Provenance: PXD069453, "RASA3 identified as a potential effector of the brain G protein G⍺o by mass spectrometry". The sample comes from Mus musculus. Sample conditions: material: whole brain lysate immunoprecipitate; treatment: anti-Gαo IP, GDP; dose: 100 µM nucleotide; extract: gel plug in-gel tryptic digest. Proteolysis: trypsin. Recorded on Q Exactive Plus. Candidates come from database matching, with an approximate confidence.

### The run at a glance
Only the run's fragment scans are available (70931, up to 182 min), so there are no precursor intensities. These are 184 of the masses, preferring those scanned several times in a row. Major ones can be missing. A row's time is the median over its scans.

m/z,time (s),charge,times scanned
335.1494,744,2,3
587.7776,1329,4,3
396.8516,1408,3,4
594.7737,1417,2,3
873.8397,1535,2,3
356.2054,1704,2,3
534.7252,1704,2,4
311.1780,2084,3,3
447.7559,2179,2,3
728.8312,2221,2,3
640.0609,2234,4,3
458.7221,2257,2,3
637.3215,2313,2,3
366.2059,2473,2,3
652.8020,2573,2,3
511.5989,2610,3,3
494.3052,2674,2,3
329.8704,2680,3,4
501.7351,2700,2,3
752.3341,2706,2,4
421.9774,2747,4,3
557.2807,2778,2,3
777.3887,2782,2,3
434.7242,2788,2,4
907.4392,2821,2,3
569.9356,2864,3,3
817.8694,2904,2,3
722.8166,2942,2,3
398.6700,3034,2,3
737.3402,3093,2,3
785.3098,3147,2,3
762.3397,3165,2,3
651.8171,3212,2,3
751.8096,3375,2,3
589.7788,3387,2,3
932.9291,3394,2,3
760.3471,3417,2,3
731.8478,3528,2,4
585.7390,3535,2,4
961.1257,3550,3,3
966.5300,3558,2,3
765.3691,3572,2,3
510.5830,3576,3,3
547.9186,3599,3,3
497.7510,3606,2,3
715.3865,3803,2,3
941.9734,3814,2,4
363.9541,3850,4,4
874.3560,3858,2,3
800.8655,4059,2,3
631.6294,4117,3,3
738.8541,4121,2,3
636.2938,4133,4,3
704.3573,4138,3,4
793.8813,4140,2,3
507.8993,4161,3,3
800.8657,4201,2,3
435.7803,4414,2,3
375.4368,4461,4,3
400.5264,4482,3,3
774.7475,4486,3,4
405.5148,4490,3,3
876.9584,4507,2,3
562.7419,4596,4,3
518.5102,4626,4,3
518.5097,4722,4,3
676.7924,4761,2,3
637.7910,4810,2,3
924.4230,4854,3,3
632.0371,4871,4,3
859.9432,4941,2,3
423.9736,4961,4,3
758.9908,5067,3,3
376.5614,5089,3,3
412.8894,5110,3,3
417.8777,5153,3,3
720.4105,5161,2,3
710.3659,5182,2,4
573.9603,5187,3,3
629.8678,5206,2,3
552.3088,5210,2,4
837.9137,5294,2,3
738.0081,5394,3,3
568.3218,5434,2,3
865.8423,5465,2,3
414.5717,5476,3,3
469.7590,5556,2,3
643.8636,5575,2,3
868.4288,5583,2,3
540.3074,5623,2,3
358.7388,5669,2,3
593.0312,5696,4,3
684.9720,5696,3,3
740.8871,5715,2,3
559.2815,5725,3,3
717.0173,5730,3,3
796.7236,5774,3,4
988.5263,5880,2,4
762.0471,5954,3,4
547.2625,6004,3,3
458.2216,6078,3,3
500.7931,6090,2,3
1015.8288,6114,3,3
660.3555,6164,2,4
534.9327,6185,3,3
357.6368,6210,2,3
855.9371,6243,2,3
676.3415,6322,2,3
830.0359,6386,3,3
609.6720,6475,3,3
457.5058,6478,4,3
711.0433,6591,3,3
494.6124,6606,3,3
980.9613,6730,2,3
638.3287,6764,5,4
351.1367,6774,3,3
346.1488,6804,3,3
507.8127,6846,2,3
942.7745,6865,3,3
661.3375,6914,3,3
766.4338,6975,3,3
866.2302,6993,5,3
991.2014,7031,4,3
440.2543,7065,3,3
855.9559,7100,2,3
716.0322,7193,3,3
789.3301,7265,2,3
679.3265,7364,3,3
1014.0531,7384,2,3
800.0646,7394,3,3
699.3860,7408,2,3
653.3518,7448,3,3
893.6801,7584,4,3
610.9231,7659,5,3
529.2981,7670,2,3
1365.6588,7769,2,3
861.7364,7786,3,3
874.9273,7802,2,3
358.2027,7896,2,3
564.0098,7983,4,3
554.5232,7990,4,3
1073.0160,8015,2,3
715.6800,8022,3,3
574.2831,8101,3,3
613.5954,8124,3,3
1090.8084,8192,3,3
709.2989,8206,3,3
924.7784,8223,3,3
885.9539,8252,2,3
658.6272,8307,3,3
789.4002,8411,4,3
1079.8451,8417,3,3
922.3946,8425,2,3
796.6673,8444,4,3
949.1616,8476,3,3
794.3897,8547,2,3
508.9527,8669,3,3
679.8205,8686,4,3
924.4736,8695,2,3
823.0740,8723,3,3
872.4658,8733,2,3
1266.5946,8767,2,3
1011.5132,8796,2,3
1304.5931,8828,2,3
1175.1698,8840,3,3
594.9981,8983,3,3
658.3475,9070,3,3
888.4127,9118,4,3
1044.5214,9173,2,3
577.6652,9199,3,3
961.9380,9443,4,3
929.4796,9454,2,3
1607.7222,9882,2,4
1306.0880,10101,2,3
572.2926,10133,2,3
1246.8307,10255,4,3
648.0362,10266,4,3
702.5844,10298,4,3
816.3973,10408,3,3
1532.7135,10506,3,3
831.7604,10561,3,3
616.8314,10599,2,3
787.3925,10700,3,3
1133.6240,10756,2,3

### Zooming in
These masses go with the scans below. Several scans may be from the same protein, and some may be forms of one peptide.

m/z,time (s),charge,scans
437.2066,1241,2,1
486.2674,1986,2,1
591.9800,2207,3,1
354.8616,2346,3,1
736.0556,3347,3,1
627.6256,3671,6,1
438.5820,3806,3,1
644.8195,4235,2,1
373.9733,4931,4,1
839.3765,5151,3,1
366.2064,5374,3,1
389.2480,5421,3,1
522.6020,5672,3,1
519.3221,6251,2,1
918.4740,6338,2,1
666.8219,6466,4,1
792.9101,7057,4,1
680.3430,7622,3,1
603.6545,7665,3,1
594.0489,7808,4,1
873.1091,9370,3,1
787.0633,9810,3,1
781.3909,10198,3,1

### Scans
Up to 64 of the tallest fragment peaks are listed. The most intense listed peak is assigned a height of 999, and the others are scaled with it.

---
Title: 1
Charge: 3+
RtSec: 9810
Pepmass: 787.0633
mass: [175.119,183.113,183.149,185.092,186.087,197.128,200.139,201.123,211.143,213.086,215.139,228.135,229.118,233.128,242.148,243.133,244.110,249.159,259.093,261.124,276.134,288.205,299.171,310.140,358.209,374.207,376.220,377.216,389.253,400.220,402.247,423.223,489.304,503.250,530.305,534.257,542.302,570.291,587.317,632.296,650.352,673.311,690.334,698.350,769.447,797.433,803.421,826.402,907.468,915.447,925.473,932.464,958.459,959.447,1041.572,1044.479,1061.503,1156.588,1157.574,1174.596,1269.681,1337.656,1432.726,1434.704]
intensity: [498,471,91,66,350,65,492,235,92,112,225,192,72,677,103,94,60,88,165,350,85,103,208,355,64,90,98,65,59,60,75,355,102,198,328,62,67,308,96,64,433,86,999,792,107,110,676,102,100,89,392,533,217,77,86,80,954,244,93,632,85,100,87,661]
Interpretation: QVPPDLFQPYIEEIC[+57.0215]QNLR (confidence 0.99)
Protein: Beta-adrenergic receptor kinase 1 (Grk2, Q99MK8)
Fragment assignments: {"y1": 175.119, "int PD-CO": 185.092, "int VP": 197.128, "a2": 200.139, "int DL-CO": 201.123, "int PD": 213.086, "int IE-CO": 215.139, "b2": 228.135, "int DL": 229.118, "int PY-CO": 233.128, "int IE": 243.133, "int EE": 259.093, "int PY": 261.124, "int FQ": 276.134, "y2": 288.205, "int PPD": 310.140, "int PYI": 374.207, "y3": 402.247, "int PPDL": 423.223, "int PYIE": 503.250, "y4": 530.305, "int PPDLF": 570.291, "int PYIEE": 632.296, "b6": 650.352, "y5-NH3": 673.311, "y5": 690.334, "int PPDLFQ": 698.350, "y6": 803.421, "b8-H2O": 907.468, "y7-NH3": 915.447, "b8": 925.473, "y7": 932.464, "y8-NH3": 1044.479, "y8": 1061.503, "y9-H2O": 1156.588, "y9-NH3": 1157.574, "y9": 1174.596, "y10": 1337.656, "y11": 1434.704}

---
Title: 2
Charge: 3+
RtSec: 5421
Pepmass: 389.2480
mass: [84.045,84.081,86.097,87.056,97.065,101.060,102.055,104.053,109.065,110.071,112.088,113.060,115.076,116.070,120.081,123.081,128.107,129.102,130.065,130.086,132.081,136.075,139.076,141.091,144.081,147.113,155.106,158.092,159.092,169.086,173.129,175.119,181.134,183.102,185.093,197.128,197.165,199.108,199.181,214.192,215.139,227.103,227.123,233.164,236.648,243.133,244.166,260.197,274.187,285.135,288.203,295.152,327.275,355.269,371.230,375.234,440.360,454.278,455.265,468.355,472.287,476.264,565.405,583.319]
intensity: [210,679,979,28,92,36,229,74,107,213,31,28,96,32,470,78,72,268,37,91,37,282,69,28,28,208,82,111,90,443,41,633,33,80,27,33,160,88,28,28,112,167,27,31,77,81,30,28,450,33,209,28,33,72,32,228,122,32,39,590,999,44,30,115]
Interpretation: KILLPEPSIR (confidence 0.99)
Protein: Beta-adrenergic receptor kinase 1 (Grk2, Q99MK8)
Fragment assignments: {"immonium E-H2O": 84.045, "immonium K-NH3": 84.081, "immonium L/I": 86.097, "immonium E": 102.055, "immonium R-NH3": 112.088, "y1-NH3": 158.092, "y1": 175.119, "int PS": 185.093, "int PE-CO": 199.108, "a2": 214.192, "int PE": 227.103, "y4 2+": 236.648, "y2": 288.203, "a3": 327.275, "b3": 355.269, "y3": 375.234, "a4": 440.360, "y4-H2O": 454.278, "y4-NH3": 455.265, "b4": 468.355, "y4": 472.287, "b5": 565.405, "y5-H2O": 583.319}

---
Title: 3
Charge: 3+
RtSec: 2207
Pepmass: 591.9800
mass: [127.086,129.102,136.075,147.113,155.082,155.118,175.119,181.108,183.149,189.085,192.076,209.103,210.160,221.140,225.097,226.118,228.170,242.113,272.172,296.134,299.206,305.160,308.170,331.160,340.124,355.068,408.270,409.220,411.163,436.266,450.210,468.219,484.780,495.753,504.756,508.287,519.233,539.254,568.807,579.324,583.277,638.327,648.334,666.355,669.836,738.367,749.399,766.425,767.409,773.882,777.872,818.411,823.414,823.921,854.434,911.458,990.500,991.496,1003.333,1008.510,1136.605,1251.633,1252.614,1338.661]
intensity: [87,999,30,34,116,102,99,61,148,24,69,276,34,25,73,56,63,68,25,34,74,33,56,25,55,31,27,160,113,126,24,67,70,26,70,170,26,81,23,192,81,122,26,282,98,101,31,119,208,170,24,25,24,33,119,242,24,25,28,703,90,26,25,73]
Interpretation: KVAHSDKPGSTSAVSFR (confidence 0.99)
Protein: Vesicle-associated membrane protein-associated protein A (Vapa, Q9WV55)
Fragment assignments: {"int PG-CO": 127.086, "int PG": 155.082, "y1": 175.119, "int AH-CO": 181.108, "int ST": 189.085, "int AH": 209.103, "b2-H2O": 210.160, "int HS": 225.097, "b2": 228.170, "int PGS": 242.113, "int AHS": 296.134, "b3": 299.206, "y2-NH3": 305.160, "int VAH": 308.170, "int SDK": 331.160, "int HSD": 340.124, "a4": 408.270, "y3": 409.220, "int AHSD": 411.163, "b4": 436.266, "int HSDK": 468.219, "b10-NH3 2+": 495.753, "y10 2+": 504.756, "y4": 508.287, "y11 2+": 568.807, "y5": 579.324, "b6": 638.327, "y6": 666.355, "y13 2+": 669.836, "y14 2+": 738.367, "b7-NH3": 749.399, "b7": 766.425, "y7": 767.409, "y15 2+": 773.882, "y16 2+": 823.414, "y16 2+ 13C": 823.921, "y8": 854.434, "y9": 911.458, "b10-NH3": 990.500, "b10-NH3 13C": 991.496, "y10": 1008.510, "y11": 1136.605, "y12": 1251.633, "y13": 1338.661}

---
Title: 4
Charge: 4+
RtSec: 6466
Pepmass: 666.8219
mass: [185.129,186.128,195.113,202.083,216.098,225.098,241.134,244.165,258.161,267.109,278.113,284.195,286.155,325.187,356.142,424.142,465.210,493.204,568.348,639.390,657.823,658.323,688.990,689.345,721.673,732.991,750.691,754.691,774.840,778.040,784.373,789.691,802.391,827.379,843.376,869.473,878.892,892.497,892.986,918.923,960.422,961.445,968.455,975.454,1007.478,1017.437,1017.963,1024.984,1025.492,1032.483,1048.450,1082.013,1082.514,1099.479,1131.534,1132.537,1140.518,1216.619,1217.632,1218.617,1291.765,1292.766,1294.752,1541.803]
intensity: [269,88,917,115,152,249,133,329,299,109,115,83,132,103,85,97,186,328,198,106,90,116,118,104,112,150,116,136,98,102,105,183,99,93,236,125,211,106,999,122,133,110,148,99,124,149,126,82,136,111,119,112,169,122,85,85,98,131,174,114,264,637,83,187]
Interpretation: AIIGLYNYAHEMTHGASDREYPR (confidence 0.90)
Protein: Nck-associated protein 1 (Nckap1, P28660)
Fragment assignments: {"b2": 185.129, "y18 3+": 732.991, "y13 2+": 774.840, "y20 3+": 789.691, "y21 3+": 827.379, "y14 2+": 843.376, "y15 2+": 878.892, "y16 2+": 960.422, "y8-H2O": 975.454, "y17 2+": 1017.437, "y9-H2O": 1032.483}

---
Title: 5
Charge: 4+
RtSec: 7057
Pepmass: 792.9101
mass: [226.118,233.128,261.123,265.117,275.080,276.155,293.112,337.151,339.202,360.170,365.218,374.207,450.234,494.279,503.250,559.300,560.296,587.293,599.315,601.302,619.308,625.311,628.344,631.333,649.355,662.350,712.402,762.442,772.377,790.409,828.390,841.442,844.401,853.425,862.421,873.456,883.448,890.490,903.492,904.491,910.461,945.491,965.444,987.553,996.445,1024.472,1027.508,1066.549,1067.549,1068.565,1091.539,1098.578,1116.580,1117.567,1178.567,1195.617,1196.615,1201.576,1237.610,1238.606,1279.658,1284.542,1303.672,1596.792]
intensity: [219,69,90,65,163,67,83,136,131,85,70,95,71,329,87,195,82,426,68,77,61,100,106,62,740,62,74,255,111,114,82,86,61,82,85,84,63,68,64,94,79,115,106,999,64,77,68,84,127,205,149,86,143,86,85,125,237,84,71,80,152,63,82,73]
Interpretation: [-17.0265]-QPALGHPGQRPDKEPNLAYEPQLPYIEK (confidence 0.90)
Protein: Tight junction protein 1 (Tjp1, P39447)
Fragment assignments: {"int PQ": 226.118, "int PY-CO": 233.128, "int PY": 261.123, "int YE-CO": 265.117, "y2": 276.155, "int YE": 293.112, "int PQL": 339.202, "int LPY": 374.207, "b5": 450.234, "y8 2+": 494.279, "int PYIE": 503.250, "a6": 559.300, "b6": 587.293, "b12 2+": 619.308, "y5": 649.355, "int PQLPYI": 712.402, "y6": 762.442, "b16 2+": 853.425, "y7": 890.490, "b18 2+": 945.491, "y8": 987.553, "b20 2+": 1091.539, "y9-H2O": 1098.578, "b12": 1237.610, "b12 13C": 1238.606, "y10": 1279.658}
Apparently also in the isolation window: C[+57.0215]GGIQYLQSAIESR (2+), giving b3 275.080, y6 662.350, y7 790.409, y8 903.492, y9 1066.549

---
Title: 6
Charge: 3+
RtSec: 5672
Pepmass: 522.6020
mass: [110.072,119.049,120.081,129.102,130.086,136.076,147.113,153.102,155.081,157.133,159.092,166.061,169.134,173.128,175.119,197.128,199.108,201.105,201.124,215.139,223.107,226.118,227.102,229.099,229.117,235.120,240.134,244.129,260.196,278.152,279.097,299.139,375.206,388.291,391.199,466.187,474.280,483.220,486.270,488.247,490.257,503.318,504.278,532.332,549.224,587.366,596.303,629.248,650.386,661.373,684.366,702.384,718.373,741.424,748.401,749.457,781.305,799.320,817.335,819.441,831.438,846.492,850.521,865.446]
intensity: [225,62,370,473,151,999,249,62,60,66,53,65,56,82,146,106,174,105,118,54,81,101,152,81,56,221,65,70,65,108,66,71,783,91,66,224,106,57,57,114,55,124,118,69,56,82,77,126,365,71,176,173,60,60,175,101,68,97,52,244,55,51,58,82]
Interpretation: EKENLSYDLVPMK (confidence 0.99)
Protein: Heat shock protein 105 kDa (Hsph1, Q61699)
Fragment assignments: {"y1-H2O": 129.102, "y1-NH3": 130.086, "immonium Y": 136.076, "y1": 147.113, "b2-H2O": 240.134, "y2": 278.152, "y3": 375.206, "y4": 474.280, "b4-H2O": 483.220, "y5": 587.366, "b10 2+": 596.303, "y6-H2O": 684.366, "y6": 702.384, "y7": 865.446}

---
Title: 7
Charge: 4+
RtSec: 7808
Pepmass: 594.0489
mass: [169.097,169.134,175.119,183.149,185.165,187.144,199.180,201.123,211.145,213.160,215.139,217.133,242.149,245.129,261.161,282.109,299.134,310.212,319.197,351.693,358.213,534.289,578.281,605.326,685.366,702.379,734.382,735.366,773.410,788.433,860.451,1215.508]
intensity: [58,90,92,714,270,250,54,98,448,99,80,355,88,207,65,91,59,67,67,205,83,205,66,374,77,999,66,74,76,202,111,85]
Interpretation: FPLVADLFHDDKDSAPATNTAK (confidence 0.90)
Protein: Unconventional myosin-Vb (Myo5b, P21271)
Fragment assignments: {"int AP": 169.097, "int PL-CO": 183.149, "int LV-CO": 185.165, "y2-NH3": 201.123, "int PL": 211.145, "int LV": 213.160, "a2": 217.133, "b2": 245.129, "int LF": 261.161, "int PLV": 310.212, "y3": 319.197, "y7 2+": 351.693, "b3": 358.213, "y5": 534.289, "y6": 605.326, "y7": 702.379, "y8": 773.410, "y9": 860.451}

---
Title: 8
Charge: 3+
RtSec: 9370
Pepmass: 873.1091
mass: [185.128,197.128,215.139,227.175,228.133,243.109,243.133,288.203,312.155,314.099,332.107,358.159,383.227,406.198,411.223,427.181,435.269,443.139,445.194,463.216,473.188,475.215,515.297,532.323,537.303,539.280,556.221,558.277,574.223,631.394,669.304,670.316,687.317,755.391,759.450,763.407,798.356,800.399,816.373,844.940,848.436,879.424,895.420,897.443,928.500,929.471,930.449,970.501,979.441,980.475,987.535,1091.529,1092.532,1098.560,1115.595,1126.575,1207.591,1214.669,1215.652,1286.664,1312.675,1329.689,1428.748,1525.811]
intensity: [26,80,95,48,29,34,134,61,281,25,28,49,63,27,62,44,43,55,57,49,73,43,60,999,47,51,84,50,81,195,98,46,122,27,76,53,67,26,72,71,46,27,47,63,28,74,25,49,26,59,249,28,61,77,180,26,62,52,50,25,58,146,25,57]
Interpretation: LEDDTILEYPVDVQNNQVPFLR (confidence 0.99)
Protein: Unconventional myosin-Vb (Myo5b, P21271)
Fragment assignments: {"int PV": 197.128, "a2": 215.139, "int IL": 227.175, "int VQ": 228.133, "int QN": 243.109, "b2": 243.133, "y2": 288.203, "int PVD": 312.155, "int DDT-H2O": 314.099, "int DDT": 332.107, "b3": 358.159, "int LEY": 406.198, "int PVDV": 411.223, "y3": 435.269, "a4": 445.194, "b4": 473.188, "int YPVD": 475.215, "y4-NH3": 515.297, "y4": 532.323, "int PVDVQ": 539.280, "b5-H2O": 556.221, "y5": 631.394, "b6-H2O": 669.304, "b6": 687.317, "y6": 759.450, "y13 2+": 763.407, "b7": 800.399, "y14 2+": 844.940, "y8-NH3": 970.501, "y8": 987.535, "y9-NH3": 1098.560, "y9": 1115.595, "y10": 1214.669, "y11-NH3": 1312.675, "y11": 1329.689, "y12": 1428.748, "y13": 1525.811}

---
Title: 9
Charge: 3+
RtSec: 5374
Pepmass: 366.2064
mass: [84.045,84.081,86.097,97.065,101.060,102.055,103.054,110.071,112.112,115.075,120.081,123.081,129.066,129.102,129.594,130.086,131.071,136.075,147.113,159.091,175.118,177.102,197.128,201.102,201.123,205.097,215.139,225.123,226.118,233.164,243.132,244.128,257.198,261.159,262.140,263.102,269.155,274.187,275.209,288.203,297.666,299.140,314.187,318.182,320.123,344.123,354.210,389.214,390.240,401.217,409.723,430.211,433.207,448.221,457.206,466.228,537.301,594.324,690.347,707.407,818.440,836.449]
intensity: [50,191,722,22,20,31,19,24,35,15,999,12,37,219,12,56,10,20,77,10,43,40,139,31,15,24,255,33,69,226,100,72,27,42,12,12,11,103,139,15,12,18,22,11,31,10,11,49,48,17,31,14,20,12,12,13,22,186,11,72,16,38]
Interpretation: FIEIGFDKK (confidence 0.99)
Protein: Unconventional myosin-Vb (Myo5b, P21271)
Fragment assignments: {"immonium E-H2O": 84.045, "immonium K-NH3": 84.081, "immonium L/I": 86.097, "immonium E": 102.055, "immonium F": 120.081, "y1-H2O": 129.102, "y2-NH3 2+": 129.594, "y1-NH3": 130.086, "y1": 147.113, "int GF-CO": 177.102, "int GF": 205.097, "int IE-CO": 215.139, "int IE-H2O": 225.123, "a2": 233.164, "int IE": 243.132, "int DK": 244.128, "y2-H2O": 257.198, "b2": 261.159, "int FD": 263.102, "y4 2+": 269.155, "y2": 275.209, "y5 2+": 297.666, "int IGF": 318.182, "int GFD": 320.123, "y6 2+": 354.210, "y7-H2O 2+": 409.723, "int IGFD": 433.207, "int GFDK": 448.221, "y4": 537.301, "y5": 594.324, "y6": 707.407, "y7-H2O": 818.440, "y7": 836.449}

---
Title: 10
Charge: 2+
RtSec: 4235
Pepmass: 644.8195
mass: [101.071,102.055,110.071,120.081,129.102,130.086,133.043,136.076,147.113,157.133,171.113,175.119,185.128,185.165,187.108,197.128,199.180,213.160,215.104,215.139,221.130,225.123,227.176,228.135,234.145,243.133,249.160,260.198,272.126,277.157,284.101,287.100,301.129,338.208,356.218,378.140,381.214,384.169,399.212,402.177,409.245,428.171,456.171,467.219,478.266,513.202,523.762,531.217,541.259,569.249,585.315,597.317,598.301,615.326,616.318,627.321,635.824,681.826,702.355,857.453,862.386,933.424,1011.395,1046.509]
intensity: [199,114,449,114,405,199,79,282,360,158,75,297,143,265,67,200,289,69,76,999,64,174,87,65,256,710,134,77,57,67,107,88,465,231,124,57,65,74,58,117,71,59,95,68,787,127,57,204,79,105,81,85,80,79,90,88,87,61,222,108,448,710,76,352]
Interpretation: ELLAC[+57.0215]SHPFSK (confidence 0.99)
Protein: Beta-adrenergic receptor kinase 1 (Grk2, Q99MK8)
Fragment assignments: {"a1": 102.055, "immonium H": 110.071, "immonium F": 120.081, "y1-H2O": 129.102, "y1-NH3": 130.086, "immonium C(cam)": 133.043, "y1": 147.113, "int LA-CO": 157.133, "int LA": 185.128, "int LL-CO": 199.180, "a2": 215.139, "b2-H2O": 225.123, "int LL": 227.176, "y2": 234.145, "b2": 243.133, "b3-H2O": 338.208, "b3": 356.218, "y3": 381.214, "b4-H2O": 409.245, "y8 2+": 467.219, "y4": 478.266, "y9 2+": 523.762, "y5-H2O": 597.317, "y5-NH3": 598.301, "y5": 615.326, "y6": 702.355, "y7": 862.386, "y8": 933.424, "y9": 1046.509}

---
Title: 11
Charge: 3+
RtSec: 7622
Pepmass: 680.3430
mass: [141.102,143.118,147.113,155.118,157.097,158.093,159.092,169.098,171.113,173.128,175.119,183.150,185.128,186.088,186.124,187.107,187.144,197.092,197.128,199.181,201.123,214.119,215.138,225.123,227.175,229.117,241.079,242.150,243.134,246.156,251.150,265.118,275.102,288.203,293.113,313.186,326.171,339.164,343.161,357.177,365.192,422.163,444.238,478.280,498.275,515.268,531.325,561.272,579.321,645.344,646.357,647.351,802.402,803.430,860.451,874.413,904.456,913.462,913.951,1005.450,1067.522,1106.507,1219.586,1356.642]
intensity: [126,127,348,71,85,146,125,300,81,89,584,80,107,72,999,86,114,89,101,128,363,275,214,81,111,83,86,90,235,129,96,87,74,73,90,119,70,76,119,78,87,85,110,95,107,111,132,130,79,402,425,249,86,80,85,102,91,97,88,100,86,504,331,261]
Interpretation: NVELNIHLTMNDFSVHR (confidence 0.99)
Protein: Beta-adrenergic receptor kinase 1 (Grk2, Q99MK8)
Fragment assignments: {"y1-NH3": 158.093, "int SV-H2O": 169.098, "y1": 175.119, "a2": 186.124, "int SV": 187.107, "int LT-CO": 187.144, "b2-NH3": 197.092, "int LT-H2O": 197.128, "int VE-CO": 201.123, "b2": 214.119, "int LT": 215.138, "int EL-H2O": 225.123, "int VE": 229.117, "int EL": 243.134, "int IH": 251.150, "int ELN-H2O": 339.164, "b3": 343.161, "int ELN": 357.177, "int NIH": 365.192, "int LNIH": 478.280, "y4": 498.275, "y5": 645.344, "y7": 874.413, "y15-H2O 2+": 904.456, "y15 2+": 913.462, "y8": 1005.450, "y9": 1106.507, "y10": 1219.586, "y11": 1356.642}

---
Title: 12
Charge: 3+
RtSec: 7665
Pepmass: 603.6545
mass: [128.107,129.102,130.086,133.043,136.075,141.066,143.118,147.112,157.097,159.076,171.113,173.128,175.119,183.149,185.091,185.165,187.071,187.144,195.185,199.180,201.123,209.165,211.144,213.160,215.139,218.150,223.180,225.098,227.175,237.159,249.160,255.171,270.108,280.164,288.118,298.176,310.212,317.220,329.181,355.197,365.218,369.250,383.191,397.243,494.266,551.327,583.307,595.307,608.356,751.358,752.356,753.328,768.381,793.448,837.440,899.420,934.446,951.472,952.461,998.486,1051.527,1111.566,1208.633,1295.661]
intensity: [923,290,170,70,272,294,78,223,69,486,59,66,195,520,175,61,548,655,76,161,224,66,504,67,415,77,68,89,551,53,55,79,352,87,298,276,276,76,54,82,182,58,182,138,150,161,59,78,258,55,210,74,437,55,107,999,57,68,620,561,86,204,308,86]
Interpretation: GETLLSPLVMC[+57.0215]GPHGLK (confidence 0.90)
Protein: Tight junction protein 1 (Tjp1, P39447)
Fragment assignments: {"y1-H2O": 129.102, "y1-NH3": 130.086, "immonium C(cam)": 133.043, "y1": 147.112, "a2": 159.076, "b2": 187.071, "b3-H2O": 270.108, "int LSP-H2O": 280.164, "b3": 288.118, "int LSP": 298.176, "int PLV": 310.212, "y3": 317.220, "b4-H2O": 383.191, "int SPLV": 397.243, "y5": 551.327, "b6-H2O": 583.307, "y6": 608.356, "y7-NH3": 751.358, "y7": 768.381, "b8-H2O": 793.448, "y8": 899.420, "y9": 998.486, "y10": 1111.566, "y11": 1208.633, "y12": 1295.661}

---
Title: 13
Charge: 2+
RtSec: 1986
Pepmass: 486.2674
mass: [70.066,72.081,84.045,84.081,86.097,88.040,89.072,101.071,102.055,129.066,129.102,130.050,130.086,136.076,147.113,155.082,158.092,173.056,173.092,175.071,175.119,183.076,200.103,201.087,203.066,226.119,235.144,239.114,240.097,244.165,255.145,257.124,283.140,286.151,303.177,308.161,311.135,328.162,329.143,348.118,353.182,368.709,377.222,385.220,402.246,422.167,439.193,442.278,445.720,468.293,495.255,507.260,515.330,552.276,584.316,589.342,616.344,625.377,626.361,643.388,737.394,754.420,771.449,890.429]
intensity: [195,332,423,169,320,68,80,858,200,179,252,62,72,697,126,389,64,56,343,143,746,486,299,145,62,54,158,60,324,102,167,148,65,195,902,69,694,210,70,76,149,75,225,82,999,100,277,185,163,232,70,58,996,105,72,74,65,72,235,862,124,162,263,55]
Interpretation: EAQQLVQR (confidence 0.99)
Protein: Beta-adrenergic receptor kinase 1 (Grk2, Q99MK8)
Fragment assignments: {"immonium V": 72.081, "immonium E-H2O": 84.045, "immonium L/I": 86.097, "immonium Q": 101.071, "a1": 102.055, "y1-NH3": 158.092, "a2": 173.092, "y1": 175.119, "b2-H2O": 183.076, "int AQ": 200.103, "b2": 201.087, "int QQ": 257.124, "y2-NH3": 286.151, "y2": 303.177, "b3-H2O": 311.135, "int AQQ": 328.162, "b3": 329.143, "y3-NH3": 385.220, "y3": 402.246, "b4-H2O": 439.193, "y4": 515.330, "b5-H2O": 552.276, "y5-NH3": 626.361, "y5": 643.388, "y6-NH3": 754.420, "y6": 771.449}

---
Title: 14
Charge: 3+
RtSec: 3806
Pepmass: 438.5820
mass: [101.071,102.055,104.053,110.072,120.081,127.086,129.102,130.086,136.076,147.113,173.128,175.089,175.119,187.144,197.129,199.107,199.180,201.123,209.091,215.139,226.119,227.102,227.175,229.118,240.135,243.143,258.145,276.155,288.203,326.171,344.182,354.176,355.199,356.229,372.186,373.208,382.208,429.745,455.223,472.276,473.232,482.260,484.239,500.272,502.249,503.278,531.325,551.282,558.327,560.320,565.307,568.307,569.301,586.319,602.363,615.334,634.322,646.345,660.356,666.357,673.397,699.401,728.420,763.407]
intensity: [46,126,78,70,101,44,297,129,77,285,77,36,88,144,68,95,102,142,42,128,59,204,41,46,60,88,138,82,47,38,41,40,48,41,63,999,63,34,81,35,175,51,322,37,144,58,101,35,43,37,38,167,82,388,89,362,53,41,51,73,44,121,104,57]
Interpretation: NKETLIIEPEK (confidence 0.99)
Protein: Protein phosphatase 1 regulatory subunit 12A (Ppp1r12a, Q9DBR7)
Fragment assignments: {"immonium E": 102.055, "y1-H2O": 129.102, "y1-NH3": 130.086, "y1": 147.113, "int TL-CO": 187.144, "int TL-H2O": 197.129, "int EP-CO": 199.107, "int LI-CO": 199.180, "int EP-H2O": 209.091, "int TL": 215.139, "b2-NH3": 226.119, "int EP": 227.102, "int LI": 227.175, "b2": 243.143, "y2-H2O": 258.145, "y2": 276.155, "int ETL-H2O": 326.171, "int ETL": 344.182, "b3-H2O": 354.176, "y3-H2O": 355.199, "b3": 372.186, "y3": 373.208, "b4-H2O": 455.223, "int KETL": 472.276, "b4": 473.232, "y4-H2O": 484.239, "y4": 502.249, "a5": 558.327, "b5-H2O": 568.307, "b5": 586.319, "y5": 615.334, "b6": 699.401, "y6": 728.420}

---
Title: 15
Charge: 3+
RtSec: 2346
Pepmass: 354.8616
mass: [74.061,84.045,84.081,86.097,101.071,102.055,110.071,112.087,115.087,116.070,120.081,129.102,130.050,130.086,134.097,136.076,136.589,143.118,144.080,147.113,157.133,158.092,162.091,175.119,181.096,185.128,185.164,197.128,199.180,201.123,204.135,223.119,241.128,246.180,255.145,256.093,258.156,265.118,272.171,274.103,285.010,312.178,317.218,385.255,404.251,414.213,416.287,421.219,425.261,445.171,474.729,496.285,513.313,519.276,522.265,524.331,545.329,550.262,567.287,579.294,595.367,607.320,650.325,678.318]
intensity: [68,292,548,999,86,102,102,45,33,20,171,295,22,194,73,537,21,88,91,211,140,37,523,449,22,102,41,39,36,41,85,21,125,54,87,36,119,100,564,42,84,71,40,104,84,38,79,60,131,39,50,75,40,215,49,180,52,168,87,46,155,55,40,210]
Interpretation: TRYEQLPR (confidence 0.99)
Protein: Tight junction protein 1 (Tjp1, P39447)
Fragment assignments: {"a1": 74.061, "immonium E-H2O": 84.045, "immonium L/I": 86.097, "immonium Q": 101.071, "immonium E": 102.055, "immonium R-NH3": 112.087, "immonium Y": 136.076, "y2 2+": 136.589, "y1-NH3": 158.092, "y1": 175.119, "b2-NH3": 241.128, "y2-NH3": 255.145, "b2": 258.156, "y2": 272.171, "y3": 385.255, "b3": 421.219, "y4-NH3": 496.285, "y4": 513.313, "a4": 522.265, "b4": 550.262, "a5": 650.325, "b5": 678.318}

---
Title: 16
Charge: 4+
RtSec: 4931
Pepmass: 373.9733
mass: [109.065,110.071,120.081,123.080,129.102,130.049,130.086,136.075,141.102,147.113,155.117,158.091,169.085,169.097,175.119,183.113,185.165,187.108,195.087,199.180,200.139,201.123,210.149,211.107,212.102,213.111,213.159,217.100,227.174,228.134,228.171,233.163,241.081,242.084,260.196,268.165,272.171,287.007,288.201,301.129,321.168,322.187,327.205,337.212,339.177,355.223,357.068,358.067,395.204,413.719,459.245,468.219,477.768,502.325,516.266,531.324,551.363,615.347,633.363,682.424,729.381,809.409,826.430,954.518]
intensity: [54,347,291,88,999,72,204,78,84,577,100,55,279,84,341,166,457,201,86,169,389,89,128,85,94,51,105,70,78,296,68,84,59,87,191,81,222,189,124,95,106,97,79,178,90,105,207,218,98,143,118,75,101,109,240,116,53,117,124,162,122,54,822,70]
Interpretation: VLNIVKPNVGHFR (confidence 0.99)
Protein: Phosphatidate cytidylyltransferase, mitochondrial (Tamm41, Q3TUH1)
Fragment assignments: {"immonium H": 110.071, "immonium F": 120.081, "y1-NH3": 158.091, "y1": 175.119, "a2": 185.165, "b2": 213.159, "y2": 322.187, "b3": 327.205, "y7 2+": 413.719, "y3": 459.245, "y8 2+": 477.768, "y4": 516.266, "y6": 729.381, "y7-NH3": 809.409, "y7": 826.430, "y8": 954.518}

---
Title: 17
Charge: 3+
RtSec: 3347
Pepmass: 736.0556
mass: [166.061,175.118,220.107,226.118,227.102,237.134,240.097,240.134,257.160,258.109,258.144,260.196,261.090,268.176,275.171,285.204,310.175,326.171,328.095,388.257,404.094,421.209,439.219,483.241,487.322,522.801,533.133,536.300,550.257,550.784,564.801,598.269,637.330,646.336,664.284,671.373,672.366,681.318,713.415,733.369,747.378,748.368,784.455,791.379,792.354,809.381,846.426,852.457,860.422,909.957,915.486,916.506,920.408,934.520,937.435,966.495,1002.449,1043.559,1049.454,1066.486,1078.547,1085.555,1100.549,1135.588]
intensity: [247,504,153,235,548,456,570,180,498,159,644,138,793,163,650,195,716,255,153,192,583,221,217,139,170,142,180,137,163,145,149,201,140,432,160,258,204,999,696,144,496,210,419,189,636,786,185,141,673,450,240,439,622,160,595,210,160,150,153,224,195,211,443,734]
Interpretation: KRPHASVGTHGYMAPEVLQK (confidence 0.99)
Protein: Beta-adrenergic receptor kinase 1 (Grk2, Q99MK8)
Fragment assignments: {"y2-H2O": 257.160, "y2-NH3": 258.144, "b2-NH3": 268.176, "y2": 275.171, "b2": 285.204, "int PEV": 326.171, "y3": 388.257, "y4": 487.322, "b10 2+": 536.300, "b11 2+": 564.801, "b12-H2O 2+": 637.330, "b12 2+": 646.336, "y6": 713.415, "b14 2+": 747.378, "y7": 784.455, "b16 2+": 860.422, "b17 2+": 909.957, "y8": 915.486, "b9-H2O": 916.506, "b9": 934.520, "b18 2+": 966.495, "y9": 1078.547, "y10": 1135.588}

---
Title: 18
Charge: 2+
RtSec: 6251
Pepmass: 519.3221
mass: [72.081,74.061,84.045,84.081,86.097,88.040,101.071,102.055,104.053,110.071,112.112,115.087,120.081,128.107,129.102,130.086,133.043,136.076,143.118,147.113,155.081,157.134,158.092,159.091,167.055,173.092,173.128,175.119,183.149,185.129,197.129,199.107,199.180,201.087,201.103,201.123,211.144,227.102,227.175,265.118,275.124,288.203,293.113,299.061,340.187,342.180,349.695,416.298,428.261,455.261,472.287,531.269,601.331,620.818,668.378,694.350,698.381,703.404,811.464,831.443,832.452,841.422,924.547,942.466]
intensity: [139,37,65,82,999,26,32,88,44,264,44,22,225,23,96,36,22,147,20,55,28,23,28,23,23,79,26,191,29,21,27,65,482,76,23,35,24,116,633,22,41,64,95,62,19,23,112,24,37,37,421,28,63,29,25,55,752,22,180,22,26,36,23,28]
Relative to scan 2, the neutral mass is about 128.09 Da lighter. Shared peaks include that scan's y1, y2 and y4. Moved by the same mass: that scan's b3 to 227.175 (b2 here).
Interpretation: ILLPEPSIR (confidence 0.99)
Protein: Beta-adrenergic receptor kinase 1 (Grk2, Q99MK8)
Fragment assignments: {"immonium E-H2O": 84.045, "immonium L/I": 86.097, "immonium E": 102.055, "y1-NH3": 158.092, "int SI-CO": 173.128, "y1": 175.119, "int LP-CO": 183.149, "int PE-CO": 199.107, "a2": 199.180, "int SI": 201.123, "int LP": 211.144, "int PE": 227.102, "b2": 227.175, "y2": 288.203, "int LPE": 340.187, "y6 2+": 349.695, "y4-NH3": 455.261, "y4": 472.287, "y5": 601.331, "y6": 698.381, "y7": 811.464, "y8": 924.547}

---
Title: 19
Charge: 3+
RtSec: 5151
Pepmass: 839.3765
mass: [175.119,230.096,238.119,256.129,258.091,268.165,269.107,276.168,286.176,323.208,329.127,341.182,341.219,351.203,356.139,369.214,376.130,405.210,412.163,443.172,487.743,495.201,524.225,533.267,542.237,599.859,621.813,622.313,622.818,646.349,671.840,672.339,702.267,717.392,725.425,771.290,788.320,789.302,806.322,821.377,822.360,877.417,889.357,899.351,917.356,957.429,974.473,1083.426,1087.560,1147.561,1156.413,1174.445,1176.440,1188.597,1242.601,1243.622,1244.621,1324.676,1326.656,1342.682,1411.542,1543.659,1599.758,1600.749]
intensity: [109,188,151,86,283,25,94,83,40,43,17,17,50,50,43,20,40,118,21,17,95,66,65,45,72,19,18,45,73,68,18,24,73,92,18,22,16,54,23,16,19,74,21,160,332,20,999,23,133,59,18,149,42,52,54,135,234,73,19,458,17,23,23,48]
Interpretation: MHSSVC[+57.0215]SQPC[+57.0215]PGTLPC[+57.0215]ALQETR (confidence 0.99)
Protein: Actin-binding LIM protein 2 (Ablim2, E9Q4K0)
Fragment assignments: {"y1": 175.119, "int PC[+57.0215]-CO": 230.096, "int PGT-H2O": 238.119, "int PGT": 256.129, "int PC[+57.0215]": 258.091, "b2": 269.107, "y2": 276.168, "int PC[+57.0215]A": 329.127, "b3": 356.139, "int PGTL": 369.214, "int C[+57.0215]SQ": 376.130, "y3": 405.210, "int PC[+57.0215]PG": 412.163, "b4": 443.172, "y8 2+": 487.743, "b5-H2O": 524.225, "y4": 533.267, "b5": 542.237, "y5": 646.349, "y12 2+": 671.840, "y12 2+ 13C": 672.339, "b6": 702.267, "y6": 717.392, "b7-H2O": 771.290, "b7": 789.302, "y7": 877.417, "b8-H2O": 899.351, "b8": 917.356, "y8-NH3": 957.429, "y8": 974.473, "y9": 1087.560, "b10-H2O": 1156.413, "b10": 1174.445, "y10": 1188.597, "y12-H2O": 1324.676, "y12": 1342.682, "b13-H2O": 1411.542, "y14": 1599.758}

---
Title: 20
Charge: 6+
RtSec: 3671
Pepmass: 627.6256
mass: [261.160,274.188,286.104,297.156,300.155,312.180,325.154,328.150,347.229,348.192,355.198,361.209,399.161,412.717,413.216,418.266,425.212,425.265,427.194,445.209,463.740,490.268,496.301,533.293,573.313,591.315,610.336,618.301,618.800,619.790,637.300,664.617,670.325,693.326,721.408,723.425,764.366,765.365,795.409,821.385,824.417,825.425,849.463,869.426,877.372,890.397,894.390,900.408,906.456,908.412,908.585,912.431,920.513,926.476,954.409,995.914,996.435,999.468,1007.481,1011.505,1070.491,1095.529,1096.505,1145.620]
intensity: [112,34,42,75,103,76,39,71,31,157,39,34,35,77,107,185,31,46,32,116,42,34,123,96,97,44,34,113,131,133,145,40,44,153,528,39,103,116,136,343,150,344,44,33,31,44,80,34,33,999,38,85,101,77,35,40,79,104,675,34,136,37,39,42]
Interpretation: SSEPVREDSSGMHHENQTYPPYSPQAQPQAIHR (confidence 0.90)
Protein: Tight junction protein 1 (Tjp1, P39447)
Fragment assignments: {"b3-H2O": 286.104, "y2": 312.180, "y6 2+": 361.209, "y3": 425.265, "y4": 496.301, "y10 2+": 573.313, "y6": 721.408, "y14 2+": 795.409, "y7": 849.463, "b8": 900.408, "y8": 920.513, "b17 2+": 954.409, "b18-H2O 2+": 995.914, "y10": 1145.620}

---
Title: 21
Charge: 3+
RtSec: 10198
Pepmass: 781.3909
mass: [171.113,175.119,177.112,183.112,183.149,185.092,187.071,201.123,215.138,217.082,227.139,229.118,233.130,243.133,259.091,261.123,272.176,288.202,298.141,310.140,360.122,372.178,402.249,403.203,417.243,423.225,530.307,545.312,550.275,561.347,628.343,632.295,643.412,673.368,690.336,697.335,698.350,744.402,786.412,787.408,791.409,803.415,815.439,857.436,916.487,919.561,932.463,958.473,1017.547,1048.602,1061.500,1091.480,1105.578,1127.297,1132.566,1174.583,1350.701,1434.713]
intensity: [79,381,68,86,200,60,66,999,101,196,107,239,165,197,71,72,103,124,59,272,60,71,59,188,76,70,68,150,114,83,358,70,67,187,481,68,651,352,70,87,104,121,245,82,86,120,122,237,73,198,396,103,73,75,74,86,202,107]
Compared with scan 1, the neutral mass is about 17.02 Da lighter. Recurring here: scan 1's y3, y4, y5, y6, y7, y8, y9 and y11.
Interpretation: [-17.0265]-QVPPDLFQPYIEEIC[+57.0215]QNLR (confidence 0.99)
Protein: Beta-adrenergic receptor kinase 1 (Grk2, Q99MK8)
Fragment assignments: {"y1": 175.119, "a2": 183.112, "y2": 288.202, "int PPD": 310.140, "int IEE": 372.178, "y3": 402.249, "int PPDL": 423.225, "y4": 530.307, "int PYIEE": 632.295, "y5": 690.336, "int PPDLFQ": 698.350, "y6": 803.415, "y7": 932.463, "y8": 1061.500, "y9": 1174.583, "y11": 1434.713}

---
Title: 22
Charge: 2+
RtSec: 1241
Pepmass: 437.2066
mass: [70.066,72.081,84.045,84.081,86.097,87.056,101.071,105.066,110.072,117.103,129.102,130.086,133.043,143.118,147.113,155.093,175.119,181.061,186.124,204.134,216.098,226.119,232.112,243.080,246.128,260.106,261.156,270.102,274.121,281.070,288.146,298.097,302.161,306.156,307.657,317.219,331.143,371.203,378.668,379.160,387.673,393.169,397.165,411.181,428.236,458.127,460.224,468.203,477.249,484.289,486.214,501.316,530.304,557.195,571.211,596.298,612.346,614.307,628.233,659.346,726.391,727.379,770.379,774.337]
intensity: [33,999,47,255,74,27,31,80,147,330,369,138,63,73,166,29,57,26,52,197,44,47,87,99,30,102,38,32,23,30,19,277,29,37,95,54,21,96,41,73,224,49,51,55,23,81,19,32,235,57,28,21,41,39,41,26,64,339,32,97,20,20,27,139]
Interpretation: VC[+57.0215]HC[+57.0215]LGK (confidence 0.99)
Protein: Myelin proteolipid protein (Plp1, P60202)
Fragment assignments: {"immonium V": 72.081, "immonium K-NH3": 84.081, "immonium L/I": 86.097, "immonium H": 110.072, "y1-H2O": 129.102, "y1-NH3": 130.086, "immonium C(cam)": 133.043, "y1": 147.113, "y2-H2O": 186.124, "y2": 204.134, "a2": 232.112, "int C[+57.0215]L-CO": 246.128, "b2": 260.106, "int C[+57.0215]H-CO": 270.102, "int C[+57.0215]L": 274.121, "int C[+57.0215]H": 298.097, "y5 2+": 307.657, "y3": 317.219, "int C[+57.0215]LG": 331.143, "y6 2+": 387.673, "b3": 397.165, "int HC[+57.0215]L": 411.181, "int C[+57.0215]HC[+57.0215]": 458.127, "y4-NH3": 460.224, "int HC[+57.0215]LG": 468.203, "y4": 477.249, "b4": 557.195, "int C[+57.0215]HC[+57.0215]L": 571.211, "y5": 614.307, "y6": 774.337}

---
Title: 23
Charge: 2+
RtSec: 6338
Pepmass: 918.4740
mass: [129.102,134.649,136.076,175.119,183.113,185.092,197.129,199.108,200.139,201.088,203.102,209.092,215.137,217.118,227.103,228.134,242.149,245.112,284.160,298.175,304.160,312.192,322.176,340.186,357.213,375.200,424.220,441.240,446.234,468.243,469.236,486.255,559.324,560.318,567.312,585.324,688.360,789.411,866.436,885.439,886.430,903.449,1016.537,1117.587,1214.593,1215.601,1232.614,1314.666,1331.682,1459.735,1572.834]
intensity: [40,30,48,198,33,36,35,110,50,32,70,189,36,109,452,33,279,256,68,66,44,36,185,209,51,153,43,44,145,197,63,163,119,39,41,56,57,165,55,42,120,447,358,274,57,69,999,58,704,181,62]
Interpretation: not identified

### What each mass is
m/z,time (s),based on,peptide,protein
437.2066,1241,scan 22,VC[+57.0215]HC[+57.0215]LGK,Plp1
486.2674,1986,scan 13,EAQQLVQR,Grk2
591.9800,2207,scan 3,KVAHSDKPGSTSAVSFR,Vapa
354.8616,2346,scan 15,TRYEQLPR,Tjp1
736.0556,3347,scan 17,KRPHASVGTHGYMAPEVLQK,Grk2
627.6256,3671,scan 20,SSEPVREDSSGMHHENQTYPPYSPQAQPQAIHR,Tjp1
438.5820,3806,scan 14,NKETLIIEPEK,Ppp1r12a
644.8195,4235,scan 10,ELLAC[+57.0215]SHPFSK,Grk2
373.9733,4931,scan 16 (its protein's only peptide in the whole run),VLNIVKPNVGHFR,Tamm41 (rests on one peptide)
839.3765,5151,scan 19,MHSSVC[+57.0215]SQPC[+57.0215]PGTLPC[+57.0215]ALQETR,Ablim2
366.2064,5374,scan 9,FIEIGFDKK,Myo5b
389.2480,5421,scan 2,KILLPEPSIR,Grk2
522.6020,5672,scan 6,EKENLSYDLVPMK,Hsph1
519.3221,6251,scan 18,ILLPEPSIR,Grk2
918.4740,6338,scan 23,not assigned,-
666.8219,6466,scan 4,AIIGLYNYAHEMTHGASDREYPR,Nckap1
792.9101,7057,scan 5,[-17.0265]-QPALGHPGQRPDKEPNLAYEPQLPYIEK,Tjp1
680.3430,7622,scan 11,NVELNIHLTMNDFSVHR,Grk2
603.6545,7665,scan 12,GETLLSPLVMC[+57.0215]GPHGLK,Tjp1
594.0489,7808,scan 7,FPLVADLFHDDKDSAPATNTAK,Myo5b
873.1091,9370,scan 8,LEDDTILEYPVDVQNNQVPFLR,Myo5b
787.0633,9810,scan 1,QVPPDLFQPYIEEIC[+57.0215]QNLR,Grk2
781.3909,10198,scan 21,[-17.0265]-QVPPDLFQPYIEEIC[+57.0215]QNLR,Grk2

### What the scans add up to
- Scans 1, 2, 10, 11, 13, 17, 18 and 21: 7 peptides of Beta-adrenergic receptor kinase 1 (Grk2, Q99MK8). These scans cover residues 31-40, 116-126, 140-158, 179-195, 345-364 and 653-660 of its 689 residues.
- Scans 5, 12, 15 and 20: 4 peptides of Tight junction protein 1 (Tjp1, P39447). These scans cover residues 877-909, 1021-1048, 1143-1150 and 1687-1703 of its 1745 residues.
- Scans 7, 8 and 9: 3 peptides of Unconventional myosin-Vb (Myo5b, P21271). These scans cover residues 42-63, 223-231 and 585-606 of its 1818 residues.